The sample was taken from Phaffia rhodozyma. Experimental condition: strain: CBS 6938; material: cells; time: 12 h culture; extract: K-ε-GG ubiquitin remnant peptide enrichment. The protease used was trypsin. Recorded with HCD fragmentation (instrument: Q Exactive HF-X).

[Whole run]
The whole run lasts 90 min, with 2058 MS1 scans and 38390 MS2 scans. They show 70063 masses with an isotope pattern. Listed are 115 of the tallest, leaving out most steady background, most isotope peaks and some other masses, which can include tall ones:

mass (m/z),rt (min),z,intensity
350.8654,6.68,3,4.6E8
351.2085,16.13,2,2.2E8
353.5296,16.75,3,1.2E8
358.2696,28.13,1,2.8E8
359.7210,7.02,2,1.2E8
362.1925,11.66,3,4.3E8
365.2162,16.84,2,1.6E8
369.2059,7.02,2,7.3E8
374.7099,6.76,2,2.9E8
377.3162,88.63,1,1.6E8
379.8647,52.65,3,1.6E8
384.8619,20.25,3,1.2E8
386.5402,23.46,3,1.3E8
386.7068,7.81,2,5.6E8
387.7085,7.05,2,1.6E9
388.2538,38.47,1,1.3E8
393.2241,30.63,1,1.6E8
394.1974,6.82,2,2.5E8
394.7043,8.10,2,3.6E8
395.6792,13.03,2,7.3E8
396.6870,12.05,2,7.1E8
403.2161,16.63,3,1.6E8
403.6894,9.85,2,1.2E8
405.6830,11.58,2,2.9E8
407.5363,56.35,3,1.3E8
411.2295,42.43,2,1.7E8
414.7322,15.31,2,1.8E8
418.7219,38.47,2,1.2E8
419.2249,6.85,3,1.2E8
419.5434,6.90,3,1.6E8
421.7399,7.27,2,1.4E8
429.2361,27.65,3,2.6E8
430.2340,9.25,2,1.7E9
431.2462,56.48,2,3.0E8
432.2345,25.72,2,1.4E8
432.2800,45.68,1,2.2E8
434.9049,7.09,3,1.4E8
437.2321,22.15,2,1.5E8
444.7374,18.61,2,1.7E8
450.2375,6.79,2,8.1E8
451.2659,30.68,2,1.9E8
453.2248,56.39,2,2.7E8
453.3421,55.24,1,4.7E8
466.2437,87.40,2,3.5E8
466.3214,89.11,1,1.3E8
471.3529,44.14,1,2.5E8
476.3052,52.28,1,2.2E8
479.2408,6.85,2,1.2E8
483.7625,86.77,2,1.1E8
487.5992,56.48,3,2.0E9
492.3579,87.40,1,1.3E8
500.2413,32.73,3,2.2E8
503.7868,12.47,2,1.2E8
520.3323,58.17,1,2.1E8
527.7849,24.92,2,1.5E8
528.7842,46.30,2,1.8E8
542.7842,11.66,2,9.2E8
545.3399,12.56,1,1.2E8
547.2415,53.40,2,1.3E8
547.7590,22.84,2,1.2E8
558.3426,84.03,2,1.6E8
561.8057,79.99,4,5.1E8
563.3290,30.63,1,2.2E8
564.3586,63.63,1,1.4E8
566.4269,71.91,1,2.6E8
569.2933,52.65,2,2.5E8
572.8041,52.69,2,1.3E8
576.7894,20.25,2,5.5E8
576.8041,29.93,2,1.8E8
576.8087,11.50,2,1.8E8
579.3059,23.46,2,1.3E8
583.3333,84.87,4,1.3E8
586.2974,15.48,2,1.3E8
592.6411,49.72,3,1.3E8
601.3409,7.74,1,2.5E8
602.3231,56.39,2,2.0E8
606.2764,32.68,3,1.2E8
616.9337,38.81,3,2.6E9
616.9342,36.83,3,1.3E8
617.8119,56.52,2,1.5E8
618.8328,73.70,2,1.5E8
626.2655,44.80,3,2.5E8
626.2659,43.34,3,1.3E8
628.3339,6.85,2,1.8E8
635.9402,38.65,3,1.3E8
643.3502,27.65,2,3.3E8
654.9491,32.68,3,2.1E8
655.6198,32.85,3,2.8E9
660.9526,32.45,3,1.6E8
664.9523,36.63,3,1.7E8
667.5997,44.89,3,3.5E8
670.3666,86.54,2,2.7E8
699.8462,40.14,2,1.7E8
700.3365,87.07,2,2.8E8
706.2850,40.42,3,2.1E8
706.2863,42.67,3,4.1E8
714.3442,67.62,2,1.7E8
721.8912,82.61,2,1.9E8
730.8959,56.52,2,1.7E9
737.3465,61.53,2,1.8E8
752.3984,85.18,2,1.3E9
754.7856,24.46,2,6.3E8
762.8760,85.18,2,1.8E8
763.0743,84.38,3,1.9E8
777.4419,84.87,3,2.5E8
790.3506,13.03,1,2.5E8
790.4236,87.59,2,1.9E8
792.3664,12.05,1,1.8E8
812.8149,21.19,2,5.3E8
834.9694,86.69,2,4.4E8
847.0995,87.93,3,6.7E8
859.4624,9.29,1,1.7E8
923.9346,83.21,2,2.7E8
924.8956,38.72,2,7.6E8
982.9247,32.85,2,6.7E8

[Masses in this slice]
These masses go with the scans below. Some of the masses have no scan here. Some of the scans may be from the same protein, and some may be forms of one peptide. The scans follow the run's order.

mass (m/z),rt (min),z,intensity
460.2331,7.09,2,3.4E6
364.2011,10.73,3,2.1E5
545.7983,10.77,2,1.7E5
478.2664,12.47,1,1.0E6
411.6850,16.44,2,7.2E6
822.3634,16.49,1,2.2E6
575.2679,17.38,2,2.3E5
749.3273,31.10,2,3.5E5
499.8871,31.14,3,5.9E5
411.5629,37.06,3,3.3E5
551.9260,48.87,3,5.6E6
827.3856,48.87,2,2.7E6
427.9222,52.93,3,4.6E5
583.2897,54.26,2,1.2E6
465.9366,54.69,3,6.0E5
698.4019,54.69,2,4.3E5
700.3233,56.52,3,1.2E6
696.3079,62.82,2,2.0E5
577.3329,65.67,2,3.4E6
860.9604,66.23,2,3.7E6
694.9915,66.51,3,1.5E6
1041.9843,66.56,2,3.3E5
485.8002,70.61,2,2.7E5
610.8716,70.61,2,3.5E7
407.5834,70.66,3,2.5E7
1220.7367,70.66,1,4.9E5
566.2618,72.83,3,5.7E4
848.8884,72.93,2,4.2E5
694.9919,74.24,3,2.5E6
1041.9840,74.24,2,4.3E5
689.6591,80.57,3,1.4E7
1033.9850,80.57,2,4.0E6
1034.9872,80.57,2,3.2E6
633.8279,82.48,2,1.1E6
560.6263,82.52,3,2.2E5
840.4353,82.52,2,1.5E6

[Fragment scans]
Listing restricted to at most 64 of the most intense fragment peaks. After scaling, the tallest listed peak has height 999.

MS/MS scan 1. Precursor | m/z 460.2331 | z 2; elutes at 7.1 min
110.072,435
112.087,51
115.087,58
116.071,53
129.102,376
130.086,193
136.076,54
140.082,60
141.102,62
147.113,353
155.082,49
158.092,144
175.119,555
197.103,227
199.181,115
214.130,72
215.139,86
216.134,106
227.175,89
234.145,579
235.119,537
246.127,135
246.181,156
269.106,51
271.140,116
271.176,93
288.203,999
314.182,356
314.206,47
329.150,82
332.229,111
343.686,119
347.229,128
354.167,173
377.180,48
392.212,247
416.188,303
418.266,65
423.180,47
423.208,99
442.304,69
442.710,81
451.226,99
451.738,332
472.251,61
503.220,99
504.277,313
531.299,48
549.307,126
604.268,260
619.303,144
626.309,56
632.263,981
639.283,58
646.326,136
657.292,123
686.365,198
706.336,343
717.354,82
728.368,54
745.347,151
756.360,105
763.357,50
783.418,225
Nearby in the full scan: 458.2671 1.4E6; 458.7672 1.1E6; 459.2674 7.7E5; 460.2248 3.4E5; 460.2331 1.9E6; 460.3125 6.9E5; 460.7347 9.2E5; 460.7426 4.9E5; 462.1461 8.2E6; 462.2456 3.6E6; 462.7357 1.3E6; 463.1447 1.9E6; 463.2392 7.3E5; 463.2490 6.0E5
Peak identities: {"y1": 175.12, "y2": 288.20, "y4": 504.28, "y5": 619.30, "y6": 706.34, "b2": 214.13, "b4": 416.19, "b5": 503.22, "b6": 632.26, "b7": 745.35, "y1-NH3": 158.09, "y2-NH3": 271.18, "y7-NH3 2+": 423.21, "b2-NH3": 197.10, "a6": 604.27, "a7": 717.35, "p-H2O 2+": 451.23, "imm. R-NH3": 112.09}
Top candidate: GRSDSEIR
Conf.: 0.99
Could also be: n/a
Protein: Glutamate dehydrogenase (gdhA, C6EVR5, Phaffia rhodozyma)

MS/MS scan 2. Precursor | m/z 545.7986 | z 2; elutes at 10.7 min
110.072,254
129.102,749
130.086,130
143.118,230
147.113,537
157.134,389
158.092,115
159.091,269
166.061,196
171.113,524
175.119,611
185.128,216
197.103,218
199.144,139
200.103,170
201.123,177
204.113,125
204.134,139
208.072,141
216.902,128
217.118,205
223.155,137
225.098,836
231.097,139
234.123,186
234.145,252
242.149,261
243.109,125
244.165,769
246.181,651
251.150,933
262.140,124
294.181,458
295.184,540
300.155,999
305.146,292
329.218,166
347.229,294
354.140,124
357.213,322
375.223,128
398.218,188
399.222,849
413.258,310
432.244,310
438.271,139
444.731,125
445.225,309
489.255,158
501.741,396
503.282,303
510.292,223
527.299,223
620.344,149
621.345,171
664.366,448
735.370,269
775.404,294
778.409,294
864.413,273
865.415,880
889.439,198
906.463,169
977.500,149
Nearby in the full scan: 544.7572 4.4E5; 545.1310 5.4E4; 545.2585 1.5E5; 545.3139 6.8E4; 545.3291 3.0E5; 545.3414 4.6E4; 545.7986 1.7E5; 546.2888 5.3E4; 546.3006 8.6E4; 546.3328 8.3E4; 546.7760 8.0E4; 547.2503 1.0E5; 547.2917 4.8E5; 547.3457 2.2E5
Peak identities: {"y1": 147.11, "y3": 438.27, "y5": 664.37, "y6": 778.41, "y7": 906.46, "y8": 977.50, "y8 2+": 489.26, "b2": 185.13, "y1-H2O": 129.10, "y1-NH3": 130.09, "y7-NH3": 889.44, "y7-H2O 2+": 444.73, "y7-NH3 2+": 445.23, "a2": 157.13}
Top candidate: LAQNPEYKK
Conf.: 0.99
Could also be: n/a
Protein: Glutamate dehydrogenase (gdhA, C6EVR5, Phaffia rhodozyma)

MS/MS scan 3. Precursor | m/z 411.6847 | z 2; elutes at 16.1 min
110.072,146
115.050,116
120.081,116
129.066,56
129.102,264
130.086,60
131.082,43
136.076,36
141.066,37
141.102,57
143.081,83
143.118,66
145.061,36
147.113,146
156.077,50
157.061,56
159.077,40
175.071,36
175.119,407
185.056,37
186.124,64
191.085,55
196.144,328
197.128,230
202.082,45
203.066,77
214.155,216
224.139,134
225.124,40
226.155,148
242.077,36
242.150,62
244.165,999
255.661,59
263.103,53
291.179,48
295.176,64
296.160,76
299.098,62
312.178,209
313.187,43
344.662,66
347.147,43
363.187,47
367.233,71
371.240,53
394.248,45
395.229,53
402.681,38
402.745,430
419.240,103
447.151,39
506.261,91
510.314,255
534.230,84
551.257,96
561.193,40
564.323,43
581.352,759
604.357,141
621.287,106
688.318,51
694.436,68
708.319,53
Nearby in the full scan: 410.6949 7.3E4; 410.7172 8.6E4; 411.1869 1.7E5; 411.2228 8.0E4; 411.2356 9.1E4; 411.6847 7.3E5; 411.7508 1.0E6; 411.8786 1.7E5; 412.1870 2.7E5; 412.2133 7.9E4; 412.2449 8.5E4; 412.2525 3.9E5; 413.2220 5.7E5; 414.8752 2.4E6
Peak identities: {"y1": 147.11, "y2": 244.17, "y4": 506.26, "y5": 621.29, "y6": 708.32, "b2": 115.05, "b3": 202.08, "y1-H2O": 129.10, "y1-NH3": 130.09, "y2-H2O": 226.16, "b4-H2O": 299.10, "b6-H2O": 561.19, "p-H2O 2+": 402.68, "imm. F": 120.08}
Top candidate: GGSDFDPK
Conf.: 0.99
Could also be: n/a
Protein: Glutamate dehydrogenase (gdhA, C6EVR5, Phaffia rhodozyma)

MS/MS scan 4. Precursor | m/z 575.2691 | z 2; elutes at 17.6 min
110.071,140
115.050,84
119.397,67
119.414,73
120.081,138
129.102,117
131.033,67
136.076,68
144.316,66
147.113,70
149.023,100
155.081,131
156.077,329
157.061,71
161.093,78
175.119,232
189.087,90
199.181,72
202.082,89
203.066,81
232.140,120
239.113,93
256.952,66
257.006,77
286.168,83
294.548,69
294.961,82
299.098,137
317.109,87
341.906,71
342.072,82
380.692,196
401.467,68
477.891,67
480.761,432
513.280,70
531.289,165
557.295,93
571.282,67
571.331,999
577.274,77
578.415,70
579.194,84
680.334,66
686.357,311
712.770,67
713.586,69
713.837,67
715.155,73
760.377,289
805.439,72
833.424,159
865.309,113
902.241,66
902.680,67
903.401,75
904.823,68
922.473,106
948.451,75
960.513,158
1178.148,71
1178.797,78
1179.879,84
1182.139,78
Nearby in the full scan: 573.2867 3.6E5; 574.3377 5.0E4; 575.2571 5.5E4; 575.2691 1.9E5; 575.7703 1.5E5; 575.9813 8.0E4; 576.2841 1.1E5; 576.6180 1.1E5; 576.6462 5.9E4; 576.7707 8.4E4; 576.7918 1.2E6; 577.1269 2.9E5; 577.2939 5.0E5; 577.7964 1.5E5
Relative to scan 3, this peptide measures about 327.17 Da heavier. Recurring here: scan 3's b2 and b3. Shifted by that mass: that scan's y2 to 571.33 (y4 here), y4 to 833.42 (y6 here), y5 to 948.45 (y7 here).
Peak identities: {"y1": 175.12, "y2": 232.14, "y4": 571.33, "y5": 686.36, "y6": 833.42, "y7": 948.45, "b2": 115.05, "b3": 202.08, "b4": 317.11, "b4-H2O": 299.10, "imm. F": 120.08}
Top candidate: GGSDFDPK[+114.0429]GR
Conf.: 0.99
Could also be: n/a
Protein: Glutamate dehydrogenase (gdhA, C6EVR5, Phaffia rhodozyma)

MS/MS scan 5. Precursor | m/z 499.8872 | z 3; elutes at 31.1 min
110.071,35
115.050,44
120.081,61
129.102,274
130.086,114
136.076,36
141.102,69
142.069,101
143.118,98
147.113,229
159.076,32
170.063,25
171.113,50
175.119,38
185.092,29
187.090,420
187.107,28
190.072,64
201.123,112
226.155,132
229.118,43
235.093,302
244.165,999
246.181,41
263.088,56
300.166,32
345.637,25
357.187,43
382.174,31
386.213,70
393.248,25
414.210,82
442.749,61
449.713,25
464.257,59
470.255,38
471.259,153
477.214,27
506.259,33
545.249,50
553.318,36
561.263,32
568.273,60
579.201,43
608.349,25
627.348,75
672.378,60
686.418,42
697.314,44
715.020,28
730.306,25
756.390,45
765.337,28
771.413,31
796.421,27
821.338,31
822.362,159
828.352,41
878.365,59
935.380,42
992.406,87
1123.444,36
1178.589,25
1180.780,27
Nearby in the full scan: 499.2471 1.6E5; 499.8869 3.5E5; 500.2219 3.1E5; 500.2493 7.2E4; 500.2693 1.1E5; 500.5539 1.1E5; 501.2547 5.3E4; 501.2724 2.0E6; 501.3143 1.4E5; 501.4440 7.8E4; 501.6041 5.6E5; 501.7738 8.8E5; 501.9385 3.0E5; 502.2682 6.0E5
Relative to scan 3, this peptide measures about 675.28 Da heavier. Recurring here: scan 3's y1, y2 and y4.
Peak identities: {"y1": 147.11, "y2": 244.17, "y4": 506.26, "y7": 765.34, "y8": 822.36, "y10 2+": 561.26, "b2": 263.09, "y1-H2O": 129.10, "y1-NH3": 130.09, "y2-H2O": 226.16, "a2": 235.09, "internal GGK[+114.0429]": 357.19, "internal GGGK[+114.0429]": 414.21, "imm. F": 120.08}
Top candidate: MMGGGK[+114.0429]GGSDFDPK
Conf.: 0.99
Could also be: n/a
Protein: Glutamate dehydrogenase (gdhA, C6EVR5, Phaffia rhodozyma)

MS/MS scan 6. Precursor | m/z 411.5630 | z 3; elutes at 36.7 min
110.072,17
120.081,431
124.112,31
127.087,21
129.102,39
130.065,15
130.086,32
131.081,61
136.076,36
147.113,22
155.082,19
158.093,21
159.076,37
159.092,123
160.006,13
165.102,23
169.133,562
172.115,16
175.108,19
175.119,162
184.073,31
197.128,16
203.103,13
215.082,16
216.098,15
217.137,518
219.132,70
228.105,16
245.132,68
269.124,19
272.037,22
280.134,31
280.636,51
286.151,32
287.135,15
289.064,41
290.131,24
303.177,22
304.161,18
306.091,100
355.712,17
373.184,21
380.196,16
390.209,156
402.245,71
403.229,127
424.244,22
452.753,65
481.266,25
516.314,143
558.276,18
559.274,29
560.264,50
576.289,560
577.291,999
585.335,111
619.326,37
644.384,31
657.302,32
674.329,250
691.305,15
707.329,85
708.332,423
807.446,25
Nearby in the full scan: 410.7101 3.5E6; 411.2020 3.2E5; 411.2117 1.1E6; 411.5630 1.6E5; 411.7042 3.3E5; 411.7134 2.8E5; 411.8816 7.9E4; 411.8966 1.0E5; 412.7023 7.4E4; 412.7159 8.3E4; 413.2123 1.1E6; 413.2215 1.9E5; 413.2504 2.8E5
Peak identities: {"y1": 175.12, "y4": 402.25, "y5": 644.38, "y6": 807.45, "y7 2+": 452.75, "y8 2+": 481.27, "b2": 159.08, "y1-NH3": 158.09, "a2": 131.08, "imm. Y": 136.08}
Top candidate: SALGPYK[+114.0429]GGLR
Conf.: 0.90
Could also be: n/a
Protein: Glutamate dehydrogenase (gdhA, C6EVR5, Phaffia rhodozyma)

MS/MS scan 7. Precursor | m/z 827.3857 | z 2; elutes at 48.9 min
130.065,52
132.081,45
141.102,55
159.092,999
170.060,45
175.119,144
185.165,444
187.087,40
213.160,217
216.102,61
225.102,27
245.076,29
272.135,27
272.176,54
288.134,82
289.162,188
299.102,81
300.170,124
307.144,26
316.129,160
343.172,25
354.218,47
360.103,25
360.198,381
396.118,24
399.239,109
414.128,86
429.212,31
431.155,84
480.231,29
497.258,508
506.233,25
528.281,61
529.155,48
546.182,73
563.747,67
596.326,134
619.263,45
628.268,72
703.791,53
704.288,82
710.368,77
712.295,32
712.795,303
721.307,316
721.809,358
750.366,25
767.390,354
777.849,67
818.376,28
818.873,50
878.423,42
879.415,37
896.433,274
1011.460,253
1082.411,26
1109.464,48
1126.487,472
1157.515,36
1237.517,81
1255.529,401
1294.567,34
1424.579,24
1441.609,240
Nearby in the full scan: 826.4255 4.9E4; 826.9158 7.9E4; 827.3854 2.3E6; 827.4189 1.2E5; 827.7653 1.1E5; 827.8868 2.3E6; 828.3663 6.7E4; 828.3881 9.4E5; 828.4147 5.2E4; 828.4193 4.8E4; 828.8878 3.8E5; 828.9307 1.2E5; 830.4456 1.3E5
Peak identities: {"y1": 175.12, "y2": 289.16, "y3": 360.20, "y4": 497.26, "y5": 596.33, "y6": 710.37, "y7": 767.39, "y8": 896.43, "y9": 1011.46, "y9 2+": 506.23, "y10": 1126.49, "y10 2+": 563.75, "y11": 1255.53, "y11 2+": 628.27, "y12": 1441.61, "y12 2+": 721.31, "y13 2+": 777.85, "b2": 213.16, "b3": 399.24, "b4": 528.28, "b10": 1157.52, "b11": 1294.57, "y2-NH3": 272.14, "y3-NH3": 343.17, "y4-NH3": 480.23, "y7-NH3": 750.37, "y8-H2O": 878.42, "y10-NH3": 1109.46, "y11-H2O": 1237.52, "y11-H2O 2+": 619.26, "y12-NH3": 1424.58, "y12-H2O 2+": 712.30, "y12-NH3 2+": 712.80, "a2": 185.17, "p-H2O 2+": 818.38, "p-NH3 2+": 818.87, "internal ED": 245.08, "internal LW-CO": 272.18, "internal WE-CO": 288.13, "internal LW": 300.17, "internal WE": 316.13, "internal EDD": 360.10, "internal LWE": 429.21, "internal WED": 431.16, "internal WEDD": 546.18, "imm. W": 159.09, "y12 2+ isotope": 721.81}
Top candidate: VLWEDDEGNVHANR
Conf.: 0.99
Could also be: n/a
Protein: Glutamate dehydrogenase (gdhA, C6EVR5, Phaffia rhodozyma)

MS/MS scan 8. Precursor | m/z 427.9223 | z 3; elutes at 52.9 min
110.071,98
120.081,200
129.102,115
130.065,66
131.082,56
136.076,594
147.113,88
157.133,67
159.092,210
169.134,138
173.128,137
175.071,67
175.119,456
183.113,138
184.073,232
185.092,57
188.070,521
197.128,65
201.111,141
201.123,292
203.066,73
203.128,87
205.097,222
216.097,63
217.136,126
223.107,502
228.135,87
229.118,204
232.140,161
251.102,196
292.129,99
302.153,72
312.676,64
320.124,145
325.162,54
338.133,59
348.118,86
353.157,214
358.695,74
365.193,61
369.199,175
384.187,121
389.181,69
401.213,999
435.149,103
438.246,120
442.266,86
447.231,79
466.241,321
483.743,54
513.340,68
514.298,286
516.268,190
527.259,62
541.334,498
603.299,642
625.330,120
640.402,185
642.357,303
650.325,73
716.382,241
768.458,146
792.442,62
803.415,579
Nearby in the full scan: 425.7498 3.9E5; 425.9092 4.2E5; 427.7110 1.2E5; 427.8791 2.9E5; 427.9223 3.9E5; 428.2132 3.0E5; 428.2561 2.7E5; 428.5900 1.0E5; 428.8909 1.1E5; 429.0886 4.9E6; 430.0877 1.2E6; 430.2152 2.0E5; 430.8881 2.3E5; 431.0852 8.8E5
Peak identities: {"y1": 175.12, "y3": 401.21, "y3 2+": 201.11, "y4": 514.30, "y5": 642.36, "b4": 442.27, "b5": 541.33, "b6": 640.40, "b7": 768.46, "y3-NH3": 384.19, "y5-NH3": 625.33, "y5-H2O 2+": 312.68, "b2-NH3": 183.11, "a5": 513.34}
Top candidate: KALEVVQIPER
Conf.: 0.99
Could also be: n/a
Protein: Glutamate dehydrogenase (gdhA, C6EVR5, Phaffia rhodozyma)

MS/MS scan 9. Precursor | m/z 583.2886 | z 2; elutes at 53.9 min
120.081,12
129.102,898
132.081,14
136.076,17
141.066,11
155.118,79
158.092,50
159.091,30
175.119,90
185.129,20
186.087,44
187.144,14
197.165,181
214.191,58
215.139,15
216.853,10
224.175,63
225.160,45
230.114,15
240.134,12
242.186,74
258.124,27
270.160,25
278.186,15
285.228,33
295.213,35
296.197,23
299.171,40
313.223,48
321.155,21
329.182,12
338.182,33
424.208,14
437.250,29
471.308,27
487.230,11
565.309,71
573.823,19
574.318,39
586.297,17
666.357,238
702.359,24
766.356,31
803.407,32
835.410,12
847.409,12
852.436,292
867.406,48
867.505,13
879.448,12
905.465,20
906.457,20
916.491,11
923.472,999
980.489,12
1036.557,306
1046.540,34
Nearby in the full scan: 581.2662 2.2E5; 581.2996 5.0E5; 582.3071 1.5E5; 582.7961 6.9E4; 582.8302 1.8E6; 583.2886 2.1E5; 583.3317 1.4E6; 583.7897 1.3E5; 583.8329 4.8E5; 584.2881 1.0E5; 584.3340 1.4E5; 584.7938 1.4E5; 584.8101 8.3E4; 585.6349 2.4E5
Peak identities: {"y8": 766.36, "y9": 867.41, "y10": 980.49, "b2": 186.09, "b3": 299.17, "y1-H2O": 129.10, "y8-CH4SO": 702.36, "y9-CH4SO": 803.41, "y10-CH4SO": 916.49, "a2": 158.09}
Top candidate: NALTGLM[+15.9949]MGGGK
Conf.: 0.50
Could also be: NALTGLMM[+15.9949]GGGK 0.40
Protein: Glutamate dehydrogenase (gdhA, C6EVR5, Phaffia rhodozyma)
Likely also present: KIAWTQVYR/2 at m/z 582.83, with y1 175.12, b2 242.19, b3 313.22, y2 338.18, y3 437.25, y4 565.31, y5 666.36, y6 852.44, y7 923.47, y8 1036.56

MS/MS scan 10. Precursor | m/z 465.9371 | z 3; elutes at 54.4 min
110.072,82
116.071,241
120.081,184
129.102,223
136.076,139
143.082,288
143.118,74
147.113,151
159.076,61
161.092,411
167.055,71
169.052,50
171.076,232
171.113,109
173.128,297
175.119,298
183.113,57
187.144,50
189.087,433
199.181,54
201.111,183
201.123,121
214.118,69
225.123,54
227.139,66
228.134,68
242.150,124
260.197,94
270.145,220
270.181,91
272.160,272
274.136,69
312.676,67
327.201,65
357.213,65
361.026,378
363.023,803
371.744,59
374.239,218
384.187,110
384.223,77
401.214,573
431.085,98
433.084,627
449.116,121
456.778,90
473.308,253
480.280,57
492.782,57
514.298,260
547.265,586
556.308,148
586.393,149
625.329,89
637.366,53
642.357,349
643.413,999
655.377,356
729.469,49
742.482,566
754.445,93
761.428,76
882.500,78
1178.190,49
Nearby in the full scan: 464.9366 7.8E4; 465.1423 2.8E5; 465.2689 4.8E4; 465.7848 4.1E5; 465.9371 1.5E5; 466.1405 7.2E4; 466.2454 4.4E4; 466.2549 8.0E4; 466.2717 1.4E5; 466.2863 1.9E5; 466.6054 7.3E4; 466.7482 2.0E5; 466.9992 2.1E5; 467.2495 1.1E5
Relative to scan 8, the neutral mass is about 114.04 Da heavier. Recurring here: that scan's y1, y3, y3 2+, y4 and y5. Shifted by that mass: that scan's b4 to 556.31, b5 to 655.38, b6 to 754.45, b7 to 882.50.
Peak identities: {"y1": 175.12, "y3": 401.21, "y3 2+": 201.11, "y4": 514.30, "y5": 642.36, "b4": 556.31, "b5": 655.38, "b6": 754.45, "b7": 882.50, "y3-NH3": 384.19, "y5-NH3": 625.33, "y5-H2O 2+": 312.68, "b4-NH3 2+": 270.15, "b5-H2O": 637.37, "internal VVQ": 327.20}
Top candidate: K[+114.0429]ALEVVQIPER
Conf.: 0.99
Could also be: n/a
Protein: Glutamate dehydrogenase (gdhA, C6EVR5, Phaffia rhodozyma)
Likely also present: STVGLVNLK/2 at m/z 465.78, with y1 147.11, b2 189.09, y2 260.20, y3 374.24, y4 473.31, y5 586.39, y6 643.41, y7 742.48

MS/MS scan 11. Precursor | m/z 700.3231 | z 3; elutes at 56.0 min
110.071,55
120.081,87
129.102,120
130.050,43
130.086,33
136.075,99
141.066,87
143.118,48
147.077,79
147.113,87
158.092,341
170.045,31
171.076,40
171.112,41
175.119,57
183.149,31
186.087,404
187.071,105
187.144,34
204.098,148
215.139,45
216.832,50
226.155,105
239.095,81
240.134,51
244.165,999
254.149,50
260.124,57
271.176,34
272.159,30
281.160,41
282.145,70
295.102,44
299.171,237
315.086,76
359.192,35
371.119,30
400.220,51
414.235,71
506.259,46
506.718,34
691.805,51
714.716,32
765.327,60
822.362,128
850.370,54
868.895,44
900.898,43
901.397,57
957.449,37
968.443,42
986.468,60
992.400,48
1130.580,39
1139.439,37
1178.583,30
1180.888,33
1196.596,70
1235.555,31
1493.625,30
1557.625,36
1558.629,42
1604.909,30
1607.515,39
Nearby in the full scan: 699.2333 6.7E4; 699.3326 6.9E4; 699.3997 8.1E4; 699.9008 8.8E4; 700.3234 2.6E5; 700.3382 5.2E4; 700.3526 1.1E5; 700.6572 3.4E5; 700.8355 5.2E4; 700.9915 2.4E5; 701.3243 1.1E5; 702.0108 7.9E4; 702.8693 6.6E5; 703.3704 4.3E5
Compared with scan 5, this peptide measures about 601.31 Da heavier. Shared peaks include scan 5's y1, y2, y4 and y8.
Peak identities: {"y1": 147.11, "y2": 244.17, "y3": 359.19, "y4": 506.26, "y8": 822.36, "y12": 1235.56, "y13 2+": 691.81, "y16 2+": 850.37, "y17 2+": 900.90, "y18 2+": 957.45, "b2": 186.09, "b3": 299.17, "b4": 400.22, "y1-H2O": 129.10, "y1-NH3": 130.09, "y2-H2O": 226.16, "y17-CH4SO 2+": 868.90, "b3-H2O": 281.16, "b3-NH3": 282.15, "a2": 158.09, "a3": 271.18, "internal GL-CO": 143.12, "internal GL": 171.11, "internal LT-CO": 187.14, "internal LT": 215.14, "internal LTG-H2O": 254.15, "internal LTG": 272.16, "imm. F": 120.08, "y17 2+ isotope": 901.40}
Top candidate: NALTGLM[+15.9949]M[+15.9949]GGGK[+114.0429]GGSDFDPK
Conf.: 0.99
Could also be: n/a
Protein: Glutamate dehydrogenase (gdhA, C6EVR5, Phaffia rhodozyma)

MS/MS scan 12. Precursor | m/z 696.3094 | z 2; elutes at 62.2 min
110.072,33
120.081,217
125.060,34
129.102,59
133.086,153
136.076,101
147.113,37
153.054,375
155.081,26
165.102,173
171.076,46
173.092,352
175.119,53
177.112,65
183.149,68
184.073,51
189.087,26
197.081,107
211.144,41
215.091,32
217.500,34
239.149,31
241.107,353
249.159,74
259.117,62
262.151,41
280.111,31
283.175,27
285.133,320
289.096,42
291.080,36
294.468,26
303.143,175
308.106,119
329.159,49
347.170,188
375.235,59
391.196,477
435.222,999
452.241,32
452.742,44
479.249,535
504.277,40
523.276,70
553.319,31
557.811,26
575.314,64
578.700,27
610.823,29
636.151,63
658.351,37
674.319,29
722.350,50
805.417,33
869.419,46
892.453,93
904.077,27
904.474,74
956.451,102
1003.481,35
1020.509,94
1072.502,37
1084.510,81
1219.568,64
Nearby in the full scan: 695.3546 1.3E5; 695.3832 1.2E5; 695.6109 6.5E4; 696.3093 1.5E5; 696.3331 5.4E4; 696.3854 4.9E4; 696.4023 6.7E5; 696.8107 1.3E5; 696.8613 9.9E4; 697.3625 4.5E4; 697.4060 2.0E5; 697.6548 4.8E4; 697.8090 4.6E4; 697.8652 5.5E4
Peak identities: {"y1": 175.12, "y2": 262.15, "y3": 375.24, "y4": 504.28, "y5": 575.31, "y6": 722.35, "y7": 869.42, "y8": 956.45, "y9": 1084.51, "b2": 308.11, "y6-CH4SO": 658.35, "y7-CH4SO": 805.42, "y8-CH4SO": 892.45, "y9-CH4SO": 1020.51, "a2": 280.11, "imm. F": 120.08}
Top candidate: FC[+57.0215]QSFM[+15.9949]AELSR
Conf.: 0.90
Could also be: n/a
Protein: Glutamate dehydrogenase (gdhA, C6EVR5, Phaffia rhodozyma)

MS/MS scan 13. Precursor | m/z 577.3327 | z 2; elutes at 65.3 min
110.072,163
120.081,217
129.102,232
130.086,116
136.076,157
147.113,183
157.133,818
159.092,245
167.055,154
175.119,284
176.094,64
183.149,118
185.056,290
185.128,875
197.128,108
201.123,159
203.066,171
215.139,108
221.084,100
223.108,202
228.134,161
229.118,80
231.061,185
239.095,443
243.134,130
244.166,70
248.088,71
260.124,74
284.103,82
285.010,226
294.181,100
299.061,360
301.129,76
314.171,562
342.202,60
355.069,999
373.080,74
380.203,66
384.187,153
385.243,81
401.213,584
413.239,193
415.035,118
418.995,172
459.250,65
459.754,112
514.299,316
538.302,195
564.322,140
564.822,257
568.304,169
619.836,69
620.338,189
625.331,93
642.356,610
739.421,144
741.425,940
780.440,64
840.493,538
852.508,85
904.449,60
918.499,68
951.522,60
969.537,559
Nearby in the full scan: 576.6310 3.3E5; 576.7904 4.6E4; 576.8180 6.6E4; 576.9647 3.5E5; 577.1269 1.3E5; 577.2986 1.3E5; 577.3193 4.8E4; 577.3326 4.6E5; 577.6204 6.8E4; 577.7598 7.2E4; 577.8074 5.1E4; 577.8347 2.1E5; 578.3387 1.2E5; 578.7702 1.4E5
Relative to scan 8, the neutral mass is about 128.09 Da lighter. Recurring here: scan 8's y1, y3, y4 and y5. Moved by the same mass: scan 8's b4 to 314.17 (b3 here), b5 to 413.24 (b4 here).
Peak identities: {"y1": 175.12, "y3": 401.21, "y4": 514.30, "y5": 642.36, "y6": 741.43, "y7": 840.49, "y8": 969.54, "b2": 185.13, "b3": 314.17, "b4": 413.24, "y3-NH3": 384.19, "y5-NH3": 625.33, "y8-H2O": 951.52, "a2": 157.13, "a4": 385.24, "internal EV-CO": 201.12, "internal LE-CO": 215.14, "internal VQ": 228.13, "internal EV": 229.12, "internal LE": 243.13, "internal LEV": 342.20}
Top candidate: ALEVVQIPER
Conf.: 0.99
Could also be: n/a
Protein: Glutamate dehydrogenase (gdhA, C6EVR5, Phaffia rhodozyma)

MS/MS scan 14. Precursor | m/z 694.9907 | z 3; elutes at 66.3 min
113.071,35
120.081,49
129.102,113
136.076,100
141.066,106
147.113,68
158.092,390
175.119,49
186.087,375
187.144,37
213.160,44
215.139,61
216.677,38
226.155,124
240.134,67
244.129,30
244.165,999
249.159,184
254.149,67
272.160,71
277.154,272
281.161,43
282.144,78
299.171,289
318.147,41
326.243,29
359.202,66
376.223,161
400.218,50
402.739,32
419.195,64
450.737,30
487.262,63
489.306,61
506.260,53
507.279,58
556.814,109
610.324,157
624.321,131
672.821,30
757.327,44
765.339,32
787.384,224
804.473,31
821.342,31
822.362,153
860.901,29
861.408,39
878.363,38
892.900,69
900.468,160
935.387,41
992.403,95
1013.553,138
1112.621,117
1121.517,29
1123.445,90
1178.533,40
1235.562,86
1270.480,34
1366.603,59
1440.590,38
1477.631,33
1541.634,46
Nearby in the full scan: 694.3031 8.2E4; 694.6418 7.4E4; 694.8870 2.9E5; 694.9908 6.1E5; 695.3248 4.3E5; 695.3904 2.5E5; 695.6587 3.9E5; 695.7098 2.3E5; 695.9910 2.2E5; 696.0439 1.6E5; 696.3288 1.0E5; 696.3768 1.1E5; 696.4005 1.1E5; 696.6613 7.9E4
Against scan 11, this peptide measures about 16.00 Da lighter. The peaks in common include that scan's b2, b3, b4, y1, y2, y4, y8 and y12. Moved by the same mass, divided by the ion's charge: that scan's y17 2+ to 892.90.
Peak identities: {"y1": 147.11, "y2": 244.17, "y4": 506.26, "y7": 765.34, "y8": 822.36, "y10": 1121.52, "y11": 1178.53, "y12": 1235.56, "y13": 1366.60, "y14 2+": 757.33, "y17 2+": 892.90, "b2": 186.09, "b3": 299.17, "b4": 400.22, "y1-H2O": 129.10, "y2-H2O": 226.16, "y17-CH4SO 2+": 860.90, "b3-H2O": 281.16, "b3-NH3": 282.14, "a2": 158.09, "internal LT-CO": 187.14, "internal LT": 215.14, "internal LTG-H2O": 254.15, "internal LTG": 272.16, "internal GLM[+15.9949]": 318.15, "internal TGLM[+15.9949]": 419.20, "imm. F": 120.08, "y17-CH4SO 2+ isotope": 861.41}
Top candidate: NALTGLM[+15.9949]MGGGK[+114.0429]GGSDFDPK
Conf.: 0.95
Could also be: NALTGLMM[+15.9949]GGGK[+114.0429]GGSDFDPK 0.05
Protein: Glutamate dehydrogenase (gdhA, C6EVR5, Phaffia rhodozyma)

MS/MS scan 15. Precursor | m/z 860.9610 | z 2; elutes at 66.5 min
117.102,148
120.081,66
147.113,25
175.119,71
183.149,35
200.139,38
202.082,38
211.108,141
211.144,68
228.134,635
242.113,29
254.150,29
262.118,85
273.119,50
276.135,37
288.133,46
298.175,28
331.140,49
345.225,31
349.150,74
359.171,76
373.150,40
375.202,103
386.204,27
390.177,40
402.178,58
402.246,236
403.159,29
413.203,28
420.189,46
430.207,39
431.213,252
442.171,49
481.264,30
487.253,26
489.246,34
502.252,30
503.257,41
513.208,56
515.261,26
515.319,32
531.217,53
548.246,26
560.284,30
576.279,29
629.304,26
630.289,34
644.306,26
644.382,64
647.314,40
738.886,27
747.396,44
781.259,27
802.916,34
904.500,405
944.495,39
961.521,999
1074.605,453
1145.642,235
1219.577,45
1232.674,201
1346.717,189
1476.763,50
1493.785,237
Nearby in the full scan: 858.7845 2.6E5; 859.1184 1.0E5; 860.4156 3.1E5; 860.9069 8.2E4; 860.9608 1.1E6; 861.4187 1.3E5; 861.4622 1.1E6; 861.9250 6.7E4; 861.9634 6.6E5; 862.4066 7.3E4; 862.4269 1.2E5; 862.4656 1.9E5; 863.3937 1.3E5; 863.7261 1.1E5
Relative to scan 6, the neutral mass is about 488.24 Da heavier. Recurring here: that scan's y1, y4, y5 and y8 2+. Moved by the same mass: that scan's b2 to 647.31 (b6 here).
Peak identities: {"y1": 175.12, "y3": 345.23, "y4": 402.25, "y5": 644.38, "y7": 904.50, "y8": 961.52, "y8 2+": 481.26, "y9": 1074.61, "y10": 1145.64, "y11": 1232.67, "y12": 1346.72, "y13": 1493.79, "y13 2+": 747.40, "b2": 228.13, "b3": 375.20, "b4": 489.25, "b5": 576.28, "b6": 647.31, "y8-NH3": 944.50, "y13-NH3": 1476.76, "y13-NH3 2+": 738.89, "y14-NH3 2+": 802.92, "b2-NH3": 211.11, "b6-H2O": 629.30, "b6-NH3": 630.29, "a2": 200.14, "internal NS": 202.08, "internal FN": 262.12, "internal NSA": 273.12, "internal QF": 276.14, "internal FNS-H2O": 331.14, "internal FNS": 349.15, "internal NSAL": 386.20, "internal QFN": 390.18, "internal FNSA": 420.19, "internal GPYK[+114.0429]": 560.28, "imm. F": 120.08}
Top candidate: VQFNSALGPYK[+114.0429]GGLR
Conf.: 0.99
Could also be: n/a
Protein: Glutamate dehydrogenase (gdhA, C6EVR5, Phaffia rhodozyma)

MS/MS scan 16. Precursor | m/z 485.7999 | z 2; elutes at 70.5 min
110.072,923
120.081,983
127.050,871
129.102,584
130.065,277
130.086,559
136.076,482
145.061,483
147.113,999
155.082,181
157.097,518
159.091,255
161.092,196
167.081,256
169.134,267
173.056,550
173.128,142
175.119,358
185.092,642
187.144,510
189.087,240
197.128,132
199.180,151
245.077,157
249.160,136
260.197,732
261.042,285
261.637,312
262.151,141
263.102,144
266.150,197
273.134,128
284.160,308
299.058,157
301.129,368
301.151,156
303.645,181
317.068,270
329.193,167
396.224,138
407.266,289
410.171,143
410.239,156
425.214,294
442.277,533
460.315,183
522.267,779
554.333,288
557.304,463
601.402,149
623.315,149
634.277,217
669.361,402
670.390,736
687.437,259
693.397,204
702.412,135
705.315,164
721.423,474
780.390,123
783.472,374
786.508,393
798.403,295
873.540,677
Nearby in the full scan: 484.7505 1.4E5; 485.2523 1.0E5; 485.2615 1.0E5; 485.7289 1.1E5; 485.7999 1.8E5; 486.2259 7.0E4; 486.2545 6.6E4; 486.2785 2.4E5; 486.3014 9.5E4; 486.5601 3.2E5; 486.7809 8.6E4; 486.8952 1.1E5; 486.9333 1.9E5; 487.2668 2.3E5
Peak identities: {"y1": 147.11, "y2": 260.20, "y4": 460.32, "y6": 687.44, "y7": 786.51, "y8": 873.54, "b2": 185.09, "b3": 284.16, "y1-H2O": 129.10, "y1-NH3": 130.09, "b2-H2O": 167.08, "b3-H2O": 266.15, "b7-H2O": 693.40, "a2": 157.10, "internal SVN": 301.15}
Top candidate: PSVNLSILK
Conf.: 0.99
Could also be: n/a
Protein: Glutamate dehydrogenase (gdhA, C6EVR5, Phaffia rhodozyma)

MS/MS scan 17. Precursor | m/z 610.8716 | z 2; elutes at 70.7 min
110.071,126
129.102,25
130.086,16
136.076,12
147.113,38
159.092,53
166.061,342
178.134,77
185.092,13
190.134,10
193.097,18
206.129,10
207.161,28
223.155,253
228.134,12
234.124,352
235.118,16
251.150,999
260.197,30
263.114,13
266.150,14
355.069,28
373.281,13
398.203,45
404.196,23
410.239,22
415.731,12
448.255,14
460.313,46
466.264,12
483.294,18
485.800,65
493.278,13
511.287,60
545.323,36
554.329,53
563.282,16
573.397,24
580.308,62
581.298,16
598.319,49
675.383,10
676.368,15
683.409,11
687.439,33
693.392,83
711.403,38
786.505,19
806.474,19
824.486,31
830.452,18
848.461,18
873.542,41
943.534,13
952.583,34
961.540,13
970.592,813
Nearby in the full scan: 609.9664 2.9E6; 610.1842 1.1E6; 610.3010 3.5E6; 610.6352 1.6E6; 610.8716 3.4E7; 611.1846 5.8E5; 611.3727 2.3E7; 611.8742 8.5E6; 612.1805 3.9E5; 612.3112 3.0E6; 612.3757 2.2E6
Relative to scan 16, this peptide measures about 250.14 Da heavier. The two peak together, so the shorter may have broken off the longer in the ion source. Recurring here: that scan's y1, y2, y4, y6, y7 and y8.
Peak identities: {"y1": 147.11, "y2": 260.20, "y3": 373.28, "y4": 460.31, "y5": 573.40, "y6": 687.44, "y7": 786.51, "y8": 873.54, "y9": 970.59, "y9 2+": 485.80, "y10 2+": 554.33, "b2": 251.15, "b8": 848.46, "b9": 961.54, "y1-H2O": 129.10, "y1-NH3": 130.09, "y9-H2O": 952.58, "y10-H2O 2+": 545.32, "b8-H2O": 830.45, "b8-H2O 2+": 415.73, "b9-H2O": 943.53, "a2": 223.16, "internal PS": 185.09, "internal NL": 228.13, "internal HP": 235.12, "internal PSVN": 398.20, "internal PSVNL": 511.29, "internal PSVNLS": 598.32, "imm. H": 110.07}
Top candidate: LHPSVNLSILK
Conf.: 0.99
Could also be: n/a
Protein: Glutamate dehydrogenase (gdhA, C6EVR5, Phaffia rhodozyma)

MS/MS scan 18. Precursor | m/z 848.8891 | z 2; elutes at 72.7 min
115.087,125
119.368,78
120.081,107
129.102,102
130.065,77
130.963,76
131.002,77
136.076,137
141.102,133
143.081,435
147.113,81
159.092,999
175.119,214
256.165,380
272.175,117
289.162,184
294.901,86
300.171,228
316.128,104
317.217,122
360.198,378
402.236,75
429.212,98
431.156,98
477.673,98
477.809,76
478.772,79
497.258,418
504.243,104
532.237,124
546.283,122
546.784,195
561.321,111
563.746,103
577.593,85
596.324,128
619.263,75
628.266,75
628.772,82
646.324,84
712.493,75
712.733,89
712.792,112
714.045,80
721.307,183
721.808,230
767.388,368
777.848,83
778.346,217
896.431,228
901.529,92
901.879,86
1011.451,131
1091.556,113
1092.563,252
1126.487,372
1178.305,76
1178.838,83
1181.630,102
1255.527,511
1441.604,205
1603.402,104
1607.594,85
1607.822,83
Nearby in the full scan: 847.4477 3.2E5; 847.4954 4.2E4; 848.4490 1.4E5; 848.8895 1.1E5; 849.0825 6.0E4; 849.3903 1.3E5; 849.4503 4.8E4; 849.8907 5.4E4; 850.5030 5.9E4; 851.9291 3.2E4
Against scan 7, this peptide measures about 43.01 Da heavier. The peaks in common include that scan's y9, y10, y10 2+, y11, y11 2+, y12, y12 2+ and y13 2+. Shifted by that mass: that scan's b2 to 256.17.
Peak identities: {"y1": 175.12, "y2": 289.16, "y3": 360.20, "y4": 497.26, "y5": 596.32, "y7": 767.39, "y8": 896.43, "y9": 1011.45, "y10": 1126.49, "y10 2+": 563.75, "y11": 1255.53, "y11 2+": 628.27, "y12": 1441.60, "y12 2+": 721.31, "y13 2+": 777.85, "b1": 143.08, "b2": 256.17, "y11-H2O 2+": 619.26, "y12-NH3 2+": 712.79, "a1": 115.09, "internal LW-CO": 272.18, "internal LW": 300.17, "internal WE": 316.13, "internal LWE": 429.21, "internal WED": 431.16, "imm. W": 159.09, "y11 2+ isotope": 628.77, "y12 2+ isotope": 721.81}
Top candidate: [+43.0058]-VLWEDDEGNVHANR
Conf.: 0.90
Could also be: n/a
Protein: Glutamate dehydrogenase (gdhA, C6EVR5, Phaffia rhodozyma)

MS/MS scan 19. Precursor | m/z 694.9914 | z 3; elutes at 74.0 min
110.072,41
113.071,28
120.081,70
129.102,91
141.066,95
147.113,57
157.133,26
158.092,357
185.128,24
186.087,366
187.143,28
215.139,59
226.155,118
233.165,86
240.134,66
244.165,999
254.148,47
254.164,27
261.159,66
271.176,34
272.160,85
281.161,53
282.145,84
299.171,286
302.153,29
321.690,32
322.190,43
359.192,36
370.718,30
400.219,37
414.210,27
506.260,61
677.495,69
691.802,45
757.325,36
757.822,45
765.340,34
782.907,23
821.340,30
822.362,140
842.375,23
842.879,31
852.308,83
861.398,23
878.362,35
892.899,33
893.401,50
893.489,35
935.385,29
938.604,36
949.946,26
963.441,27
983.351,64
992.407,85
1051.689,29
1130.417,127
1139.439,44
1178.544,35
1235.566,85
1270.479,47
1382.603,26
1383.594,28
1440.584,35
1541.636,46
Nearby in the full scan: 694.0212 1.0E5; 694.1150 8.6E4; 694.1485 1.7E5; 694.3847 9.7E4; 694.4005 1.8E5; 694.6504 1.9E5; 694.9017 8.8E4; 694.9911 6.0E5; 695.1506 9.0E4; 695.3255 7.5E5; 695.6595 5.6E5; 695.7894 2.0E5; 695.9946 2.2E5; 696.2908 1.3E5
Same precursor as scan 14, but 8 min later. A modification may sit on another residue here, which would move the fragments between the two sites. The peaks in common include scan 14's y2, y4, y7, y8, y11, y12, y14 2+ and y17 2+.
Peak identities: {"y1": 147.11, "y2": 244.17, "y3": 359.19, "y4": 506.26, "y7": 765.34, "y8": 822.36, "y11": 1178.54, "y12": 1235.57, "y13": 1382.60, "y13 2+": 691.80, "y14 2+": 757.33, "y16 2+": 842.38, "y17 2+": 892.90, "b2": 186.09, "b3": 299.17, "b4": 400.22, "y1-H2O": 129.10, "y2-H2O": 226.16, "b3-H2O": 281.16, "b3-NH3": 282.15, "a2": 158.09, "a3": 271.18, "internal AL-CO": 157.13, "internal AL": 185.13, "internal LT-CO": 187.14, "internal LT": 215.14, "internal LTG-H2O": 254.15, "internal LTG": 272.16, "internal GLM": 302.15, "internal GGGK[+114.0429]": 414.21, "imm. F": 120.08, "y14 2+ isotope": 757.82, "y16 2+ isotope": 842.88, "y17 2+ isotope": 893.40, "y13 isotope": 1383.59}
Top candidate: NALTGLMM[+15.9949]GGGK[+114.0429]GGSDFDPK
Conf.: 0.95
Could also be: n/a
Protein: Glutamate dehydrogenase (gdhA, C6EVR5, Phaffia rhodozyma)

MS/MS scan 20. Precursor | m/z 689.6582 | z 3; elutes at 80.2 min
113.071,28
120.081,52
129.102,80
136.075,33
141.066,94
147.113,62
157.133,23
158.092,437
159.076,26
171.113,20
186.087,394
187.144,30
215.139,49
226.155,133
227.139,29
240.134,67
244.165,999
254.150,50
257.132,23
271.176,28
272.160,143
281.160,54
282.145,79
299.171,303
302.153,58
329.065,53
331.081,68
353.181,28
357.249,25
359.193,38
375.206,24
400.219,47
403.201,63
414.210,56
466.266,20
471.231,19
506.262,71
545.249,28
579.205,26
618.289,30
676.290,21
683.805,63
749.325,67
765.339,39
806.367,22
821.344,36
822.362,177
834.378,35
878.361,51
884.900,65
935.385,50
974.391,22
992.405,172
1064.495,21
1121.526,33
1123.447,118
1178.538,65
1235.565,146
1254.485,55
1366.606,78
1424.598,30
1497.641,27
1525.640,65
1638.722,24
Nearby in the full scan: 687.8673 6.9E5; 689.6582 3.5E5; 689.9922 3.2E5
Compared with scan 14, this peptide measures about 16.00 Da lighter. Shared peaks include scan 14's y2, y4, y7, y8, y10, y11, y12 and y13. Moved by the same mass, divided by the ion's charge: that scan's y14 2+ to 749.33, y17 2+ to 884.90.
Peak identities: {"y1": 147.11, "y2": 244.17, "y3": 359.19, "y4": 506.26, "y7": 765.34, "y8": 822.36, "y9": 1064.50, "y10": 1121.53, "y11": 1178.54, "y12": 1235.57, "y12 2+": 618.29, "y13": 1366.61, "y13 2+": 683.81, "y14": 1497.64, "y14 2+": 749.33, "y16 2+": 834.38, "y17 2+": 884.90, "b2": 186.09, "b3": 299.17, "b4": 400.22, "y1-H2O": 129.10, "y2-H2O": 226.16, "y2-NH3": 227.14, "b3-H2O": 281.16, "b3-NH3": 282.15, "a2": 158.09, "a3": 271.18, "internal TG-H2O": 141.07, "internal TG": 159.08, "internal GL": 171.11, "internal LT-CO": 187.14, "internal LT": 215.14, "internal LTG-H2O": 254.15, "internal LTG": 272.16, "internal GLM": 302.15, "internal TGLM": 403.20, "internal GGGK[+114.0429]": 414.21, "imm. F": 120.08}
Top candidate: NALTGLMMGGGK[+114.0429]GGSDFDPK
Conf.: 0.99
Could also be: n/a
Protein: Glutamate dehydrogenase (gdhA, C6EVR5, Phaffia rhodozyma)

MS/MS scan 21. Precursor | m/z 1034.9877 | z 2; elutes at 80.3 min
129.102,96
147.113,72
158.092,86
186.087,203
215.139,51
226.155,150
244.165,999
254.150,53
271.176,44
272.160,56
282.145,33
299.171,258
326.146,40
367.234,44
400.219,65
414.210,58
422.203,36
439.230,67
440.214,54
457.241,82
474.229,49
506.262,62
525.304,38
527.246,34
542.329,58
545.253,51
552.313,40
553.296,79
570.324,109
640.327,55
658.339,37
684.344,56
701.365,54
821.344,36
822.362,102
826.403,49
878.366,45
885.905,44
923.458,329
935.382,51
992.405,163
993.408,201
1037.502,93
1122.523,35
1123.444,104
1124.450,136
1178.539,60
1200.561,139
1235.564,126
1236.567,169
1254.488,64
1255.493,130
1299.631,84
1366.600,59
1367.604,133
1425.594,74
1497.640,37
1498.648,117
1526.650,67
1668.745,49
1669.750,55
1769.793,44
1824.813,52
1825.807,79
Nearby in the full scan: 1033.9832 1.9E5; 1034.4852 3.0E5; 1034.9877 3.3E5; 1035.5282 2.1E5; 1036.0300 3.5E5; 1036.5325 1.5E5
Peak identities: {"y1": 147.11, "y2": 244.17, "y4": 506.26, "y8": 822.36, "y11": 1178.54, "y12": 1235.56, "y13": 1366.60, "y14": 1497.64, "b2": 186.09, "b3": 299.17, "b4": 400.22, "b5": 457.24, "b6": 570.32, "b7": 701.37, "y1-H2O": 129.10, "y2-H2O": 226.16, "b3-NH3": 282.15, "b5-H2O": 439.23, "b5-NH3": 440.21, "b6-H2O": 552.31, "b6-NH3": 553.30, "b7-NH3": 684.34, "a2": 158.09, "a3": 271.18, "a6": 542.33, "internal LT": 215.14, "internal LTG-H2O": 254.15, "internal LTG": 272.16, "internal GGGK[+114.0429]": 414.21, "y12 isotope": 1236.57, "y13 isotope": 1367.60, "y14 isotope": 1498.65}
Top candidate: NALTGLMMGGGK[+114.0429]GGSDFDPK selected as M+2
Conf.: 0.99
Could also be: n/a
Protein: Glutamate dehydrogenase (gdhA, C6EVR5, Phaffia rhodozyma)

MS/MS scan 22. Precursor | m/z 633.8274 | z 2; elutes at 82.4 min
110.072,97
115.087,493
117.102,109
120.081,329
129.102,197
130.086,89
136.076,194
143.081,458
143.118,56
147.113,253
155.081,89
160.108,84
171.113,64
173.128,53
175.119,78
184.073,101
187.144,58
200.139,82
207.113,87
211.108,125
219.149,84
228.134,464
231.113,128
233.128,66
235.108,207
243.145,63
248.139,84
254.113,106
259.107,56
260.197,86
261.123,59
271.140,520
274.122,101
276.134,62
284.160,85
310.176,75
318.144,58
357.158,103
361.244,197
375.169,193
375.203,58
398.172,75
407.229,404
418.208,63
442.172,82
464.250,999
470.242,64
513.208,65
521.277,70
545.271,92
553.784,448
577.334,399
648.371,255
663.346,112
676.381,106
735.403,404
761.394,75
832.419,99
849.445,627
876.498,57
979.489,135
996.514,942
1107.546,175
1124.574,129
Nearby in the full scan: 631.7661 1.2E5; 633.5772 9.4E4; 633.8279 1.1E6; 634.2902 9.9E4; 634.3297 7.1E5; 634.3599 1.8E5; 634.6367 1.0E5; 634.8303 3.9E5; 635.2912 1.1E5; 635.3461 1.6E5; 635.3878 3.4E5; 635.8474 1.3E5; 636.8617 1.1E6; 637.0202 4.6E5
Peak identities: {"y1": 147.11, "y2": 310.18, "y3": 407.23, "y4": 464.25, "y5": 577.33, "y6": 648.37, "y7": 735.40, "y8": 849.45, "y9": 996.51, "y10": 1124.57, "b1": 143.08, "b2": 271.14, "b3": 418.21, "y1-H2O": 129.10, "y1-NH3": 130.09, "y8-NH3": 832.42, "y9-NH3": 979.49, "y10-NH3": 1107.55, "y10-H2O 2+": 553.78, "b2-NH3": 254.11, "a1": 115.09, "a2": 243.15, "internal LG-CO": 143.12, "internal GP": 155.08, "internal LG": 171.11, "internal PY-CO": 233.13, "internal QF-CO": 248.14, "internal PY": 261.12, "internal QF": 276.13, "internal GPY": 318.14, "imm. F": 120.08, "imm. Y": 136.08}
Top candidate: [+43.0058]-VQFNSALGPYK
Conf.: 0.85
Could also be: n/a
Protein: Glutamate dehydrogenase (gdhA, C6EVR5, Phaffia rhodozyma)

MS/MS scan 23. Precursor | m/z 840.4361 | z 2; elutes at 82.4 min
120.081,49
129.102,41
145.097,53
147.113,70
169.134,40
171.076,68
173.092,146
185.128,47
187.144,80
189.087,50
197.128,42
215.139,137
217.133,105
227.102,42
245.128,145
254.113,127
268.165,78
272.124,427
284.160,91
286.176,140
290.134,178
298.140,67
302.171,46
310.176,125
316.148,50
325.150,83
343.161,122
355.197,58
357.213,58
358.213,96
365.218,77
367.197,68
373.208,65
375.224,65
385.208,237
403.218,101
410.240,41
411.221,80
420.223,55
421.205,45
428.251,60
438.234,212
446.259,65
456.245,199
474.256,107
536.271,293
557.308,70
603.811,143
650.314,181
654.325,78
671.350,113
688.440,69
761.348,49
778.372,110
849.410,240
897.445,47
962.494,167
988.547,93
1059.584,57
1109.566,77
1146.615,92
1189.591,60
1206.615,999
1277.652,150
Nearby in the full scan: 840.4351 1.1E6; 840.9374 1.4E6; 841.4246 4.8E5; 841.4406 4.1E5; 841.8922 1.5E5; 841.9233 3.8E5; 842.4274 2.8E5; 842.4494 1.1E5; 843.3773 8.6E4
Peak identities: {"y1": 147.11, "y2": 310.18, "y4": 536.27, "y5": 650.31, "y6": 778.37, "y7": 849.41, "y8": 962.49, "y9": 1109.57, "y10": 1206.62, "y10 2+": 603.81, "y11": 1277.65, "b2": 189.09, "b3": 290.13, "b4": 403.22, "b5": 474.26, "y1-H2O": 129.10, "y3-H2O": 421.21, "y6-NH3": 761.35, "y10-NH3": 1189.59, "b2-H2O": 171.08, "b3-H2O": 272.12, "b4-H2O": 385.21, "b5-H2O": 456.25, "a4": 375.22, "a5": 446.26, "internal LA": 185.13, "internal TL-CO": 187.14, "internal TL-H2O": 197.13, "internal TL": 215.14, "internal PF-CO": 217.13, "internal PE": 227.10, "internal PF": 245.13, "internal TLA-H2O": 268.17, "internal STL-H2O": 284.16, "internal TLA": 286.18, "internal STL": 302.17, "internal PFL": 358.21, "internal STLA": 373.21, "internal PFLAQ": 557.31, "internal PFLAQN": 671.35, "imm. F": 120.08}
Top candidate: TSTLAPFLAQNPEYK
Conf.: 0.99
Could also be: n/a
Protein: Glutamate dehydrogenase (gdhA, C6EVR5, Phaffia rhodozyma)

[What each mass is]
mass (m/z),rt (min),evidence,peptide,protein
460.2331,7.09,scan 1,GRSDSEIR,gdhA
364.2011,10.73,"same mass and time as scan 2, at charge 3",LAQNPEYKK,gdhA
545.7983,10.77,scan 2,LAQNPEYKK,gdhA
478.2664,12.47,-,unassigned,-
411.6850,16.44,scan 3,GGSDFDPK,gdhA
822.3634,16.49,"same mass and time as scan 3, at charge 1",GGSDFDPK,gdhA
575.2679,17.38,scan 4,GGSDFDPK[+114.0429]GR,gdhA
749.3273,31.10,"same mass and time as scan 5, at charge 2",MMGGGK[+114.0429]GGSDFDPK,gdhA
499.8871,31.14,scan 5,MMGGGK[+114.0429]GGSDFDPK,gdhA
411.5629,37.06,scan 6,SALGPYK[+114.0429]GGLR,gdhA
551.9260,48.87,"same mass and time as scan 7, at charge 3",VLWEDDEGNVHANR,gdhA
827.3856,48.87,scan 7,VLWEDDEGNVHANR,gdhA
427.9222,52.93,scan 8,KALEVVQIPER,gdhA
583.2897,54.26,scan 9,NALTGLM[+15.9949]MGGGK (site uncertain),gdhA
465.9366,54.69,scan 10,K[+114.0429]ALEVVQIPER,gdhA
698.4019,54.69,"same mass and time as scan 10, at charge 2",K[+114.0429]ALEVVQIPER,gdhA
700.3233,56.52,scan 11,NALTGLM[+15.9949]M[+15.9949]GGGK[+114.0429]GGSDFDPK,gdhA
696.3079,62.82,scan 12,FC[+57.0215]QSFM[+15.9949]AELSR,gdhA
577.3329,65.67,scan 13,ALEVVQIPER,gdhA
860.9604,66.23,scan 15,VQFNSALGPYK[+114.0429]GGLR,gdhA
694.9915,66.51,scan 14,NALTGLM[+15.9949]MGGGK[+114.0429]GGSDFDPK (site uncertain),gdhA
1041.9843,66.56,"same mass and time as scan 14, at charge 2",NALTGLM[+15.9949]MGGGK[+114.0429]GGSDFDPK (site uncertain),gdhA
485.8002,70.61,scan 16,PSVNLSILK,gdhA
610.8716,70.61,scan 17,LHPSVNLSILK,gdhA
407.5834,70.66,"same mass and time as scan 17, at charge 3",LHPSVNLSILK,gdhA
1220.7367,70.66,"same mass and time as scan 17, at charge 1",LHPSVNLSILK,gdhA
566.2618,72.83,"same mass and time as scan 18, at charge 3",[+43.0058]-VLWEDDEGNVHANR,gdhA
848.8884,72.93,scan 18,[+43.0058]-VLWEDDEGNVHANR,gdhA
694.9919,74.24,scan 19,NALTGLMM[+15.9949]GGGK[+114.0429]GGSDFDPK,gdhA
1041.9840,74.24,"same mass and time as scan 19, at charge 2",NALTGLMM[+15.9949]GGGK[+114.0429]GGSDFDPK,gdhA
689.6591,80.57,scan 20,NALTGLMMGGGK[+114.0429]GGSDFDPK,gdhA
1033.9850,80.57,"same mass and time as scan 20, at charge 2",NALTGLMMGGGK[+114.0429]GGSDFDPK,gdhA
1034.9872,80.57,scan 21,NALTGLMMGGGK[+114.0429]GGSDFDPK selected as M+2,gdhA
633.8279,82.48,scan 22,[+43.0058]-VQFNSALGPYK,gdhA
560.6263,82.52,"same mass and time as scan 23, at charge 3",TSTLAPFLAQNPEYK,gdhA
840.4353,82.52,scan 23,TSTLAPFLAQNPEYK,gdhA

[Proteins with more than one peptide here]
- Scans 1, 2, 3, 4, 5, 6, 7, 8, 9, 10, 11, 12, 13, 14, 15, 16, 17, 18, 19, 20, 21, 22 and 23: 17 peptides of Glutamate dehydrogenase (gdhA, C6EVR5, Phaffia rhodozyma). These scans cover residues 18-43, 49-62, 66-91, 101-128 and 130-140 of its 455 residues.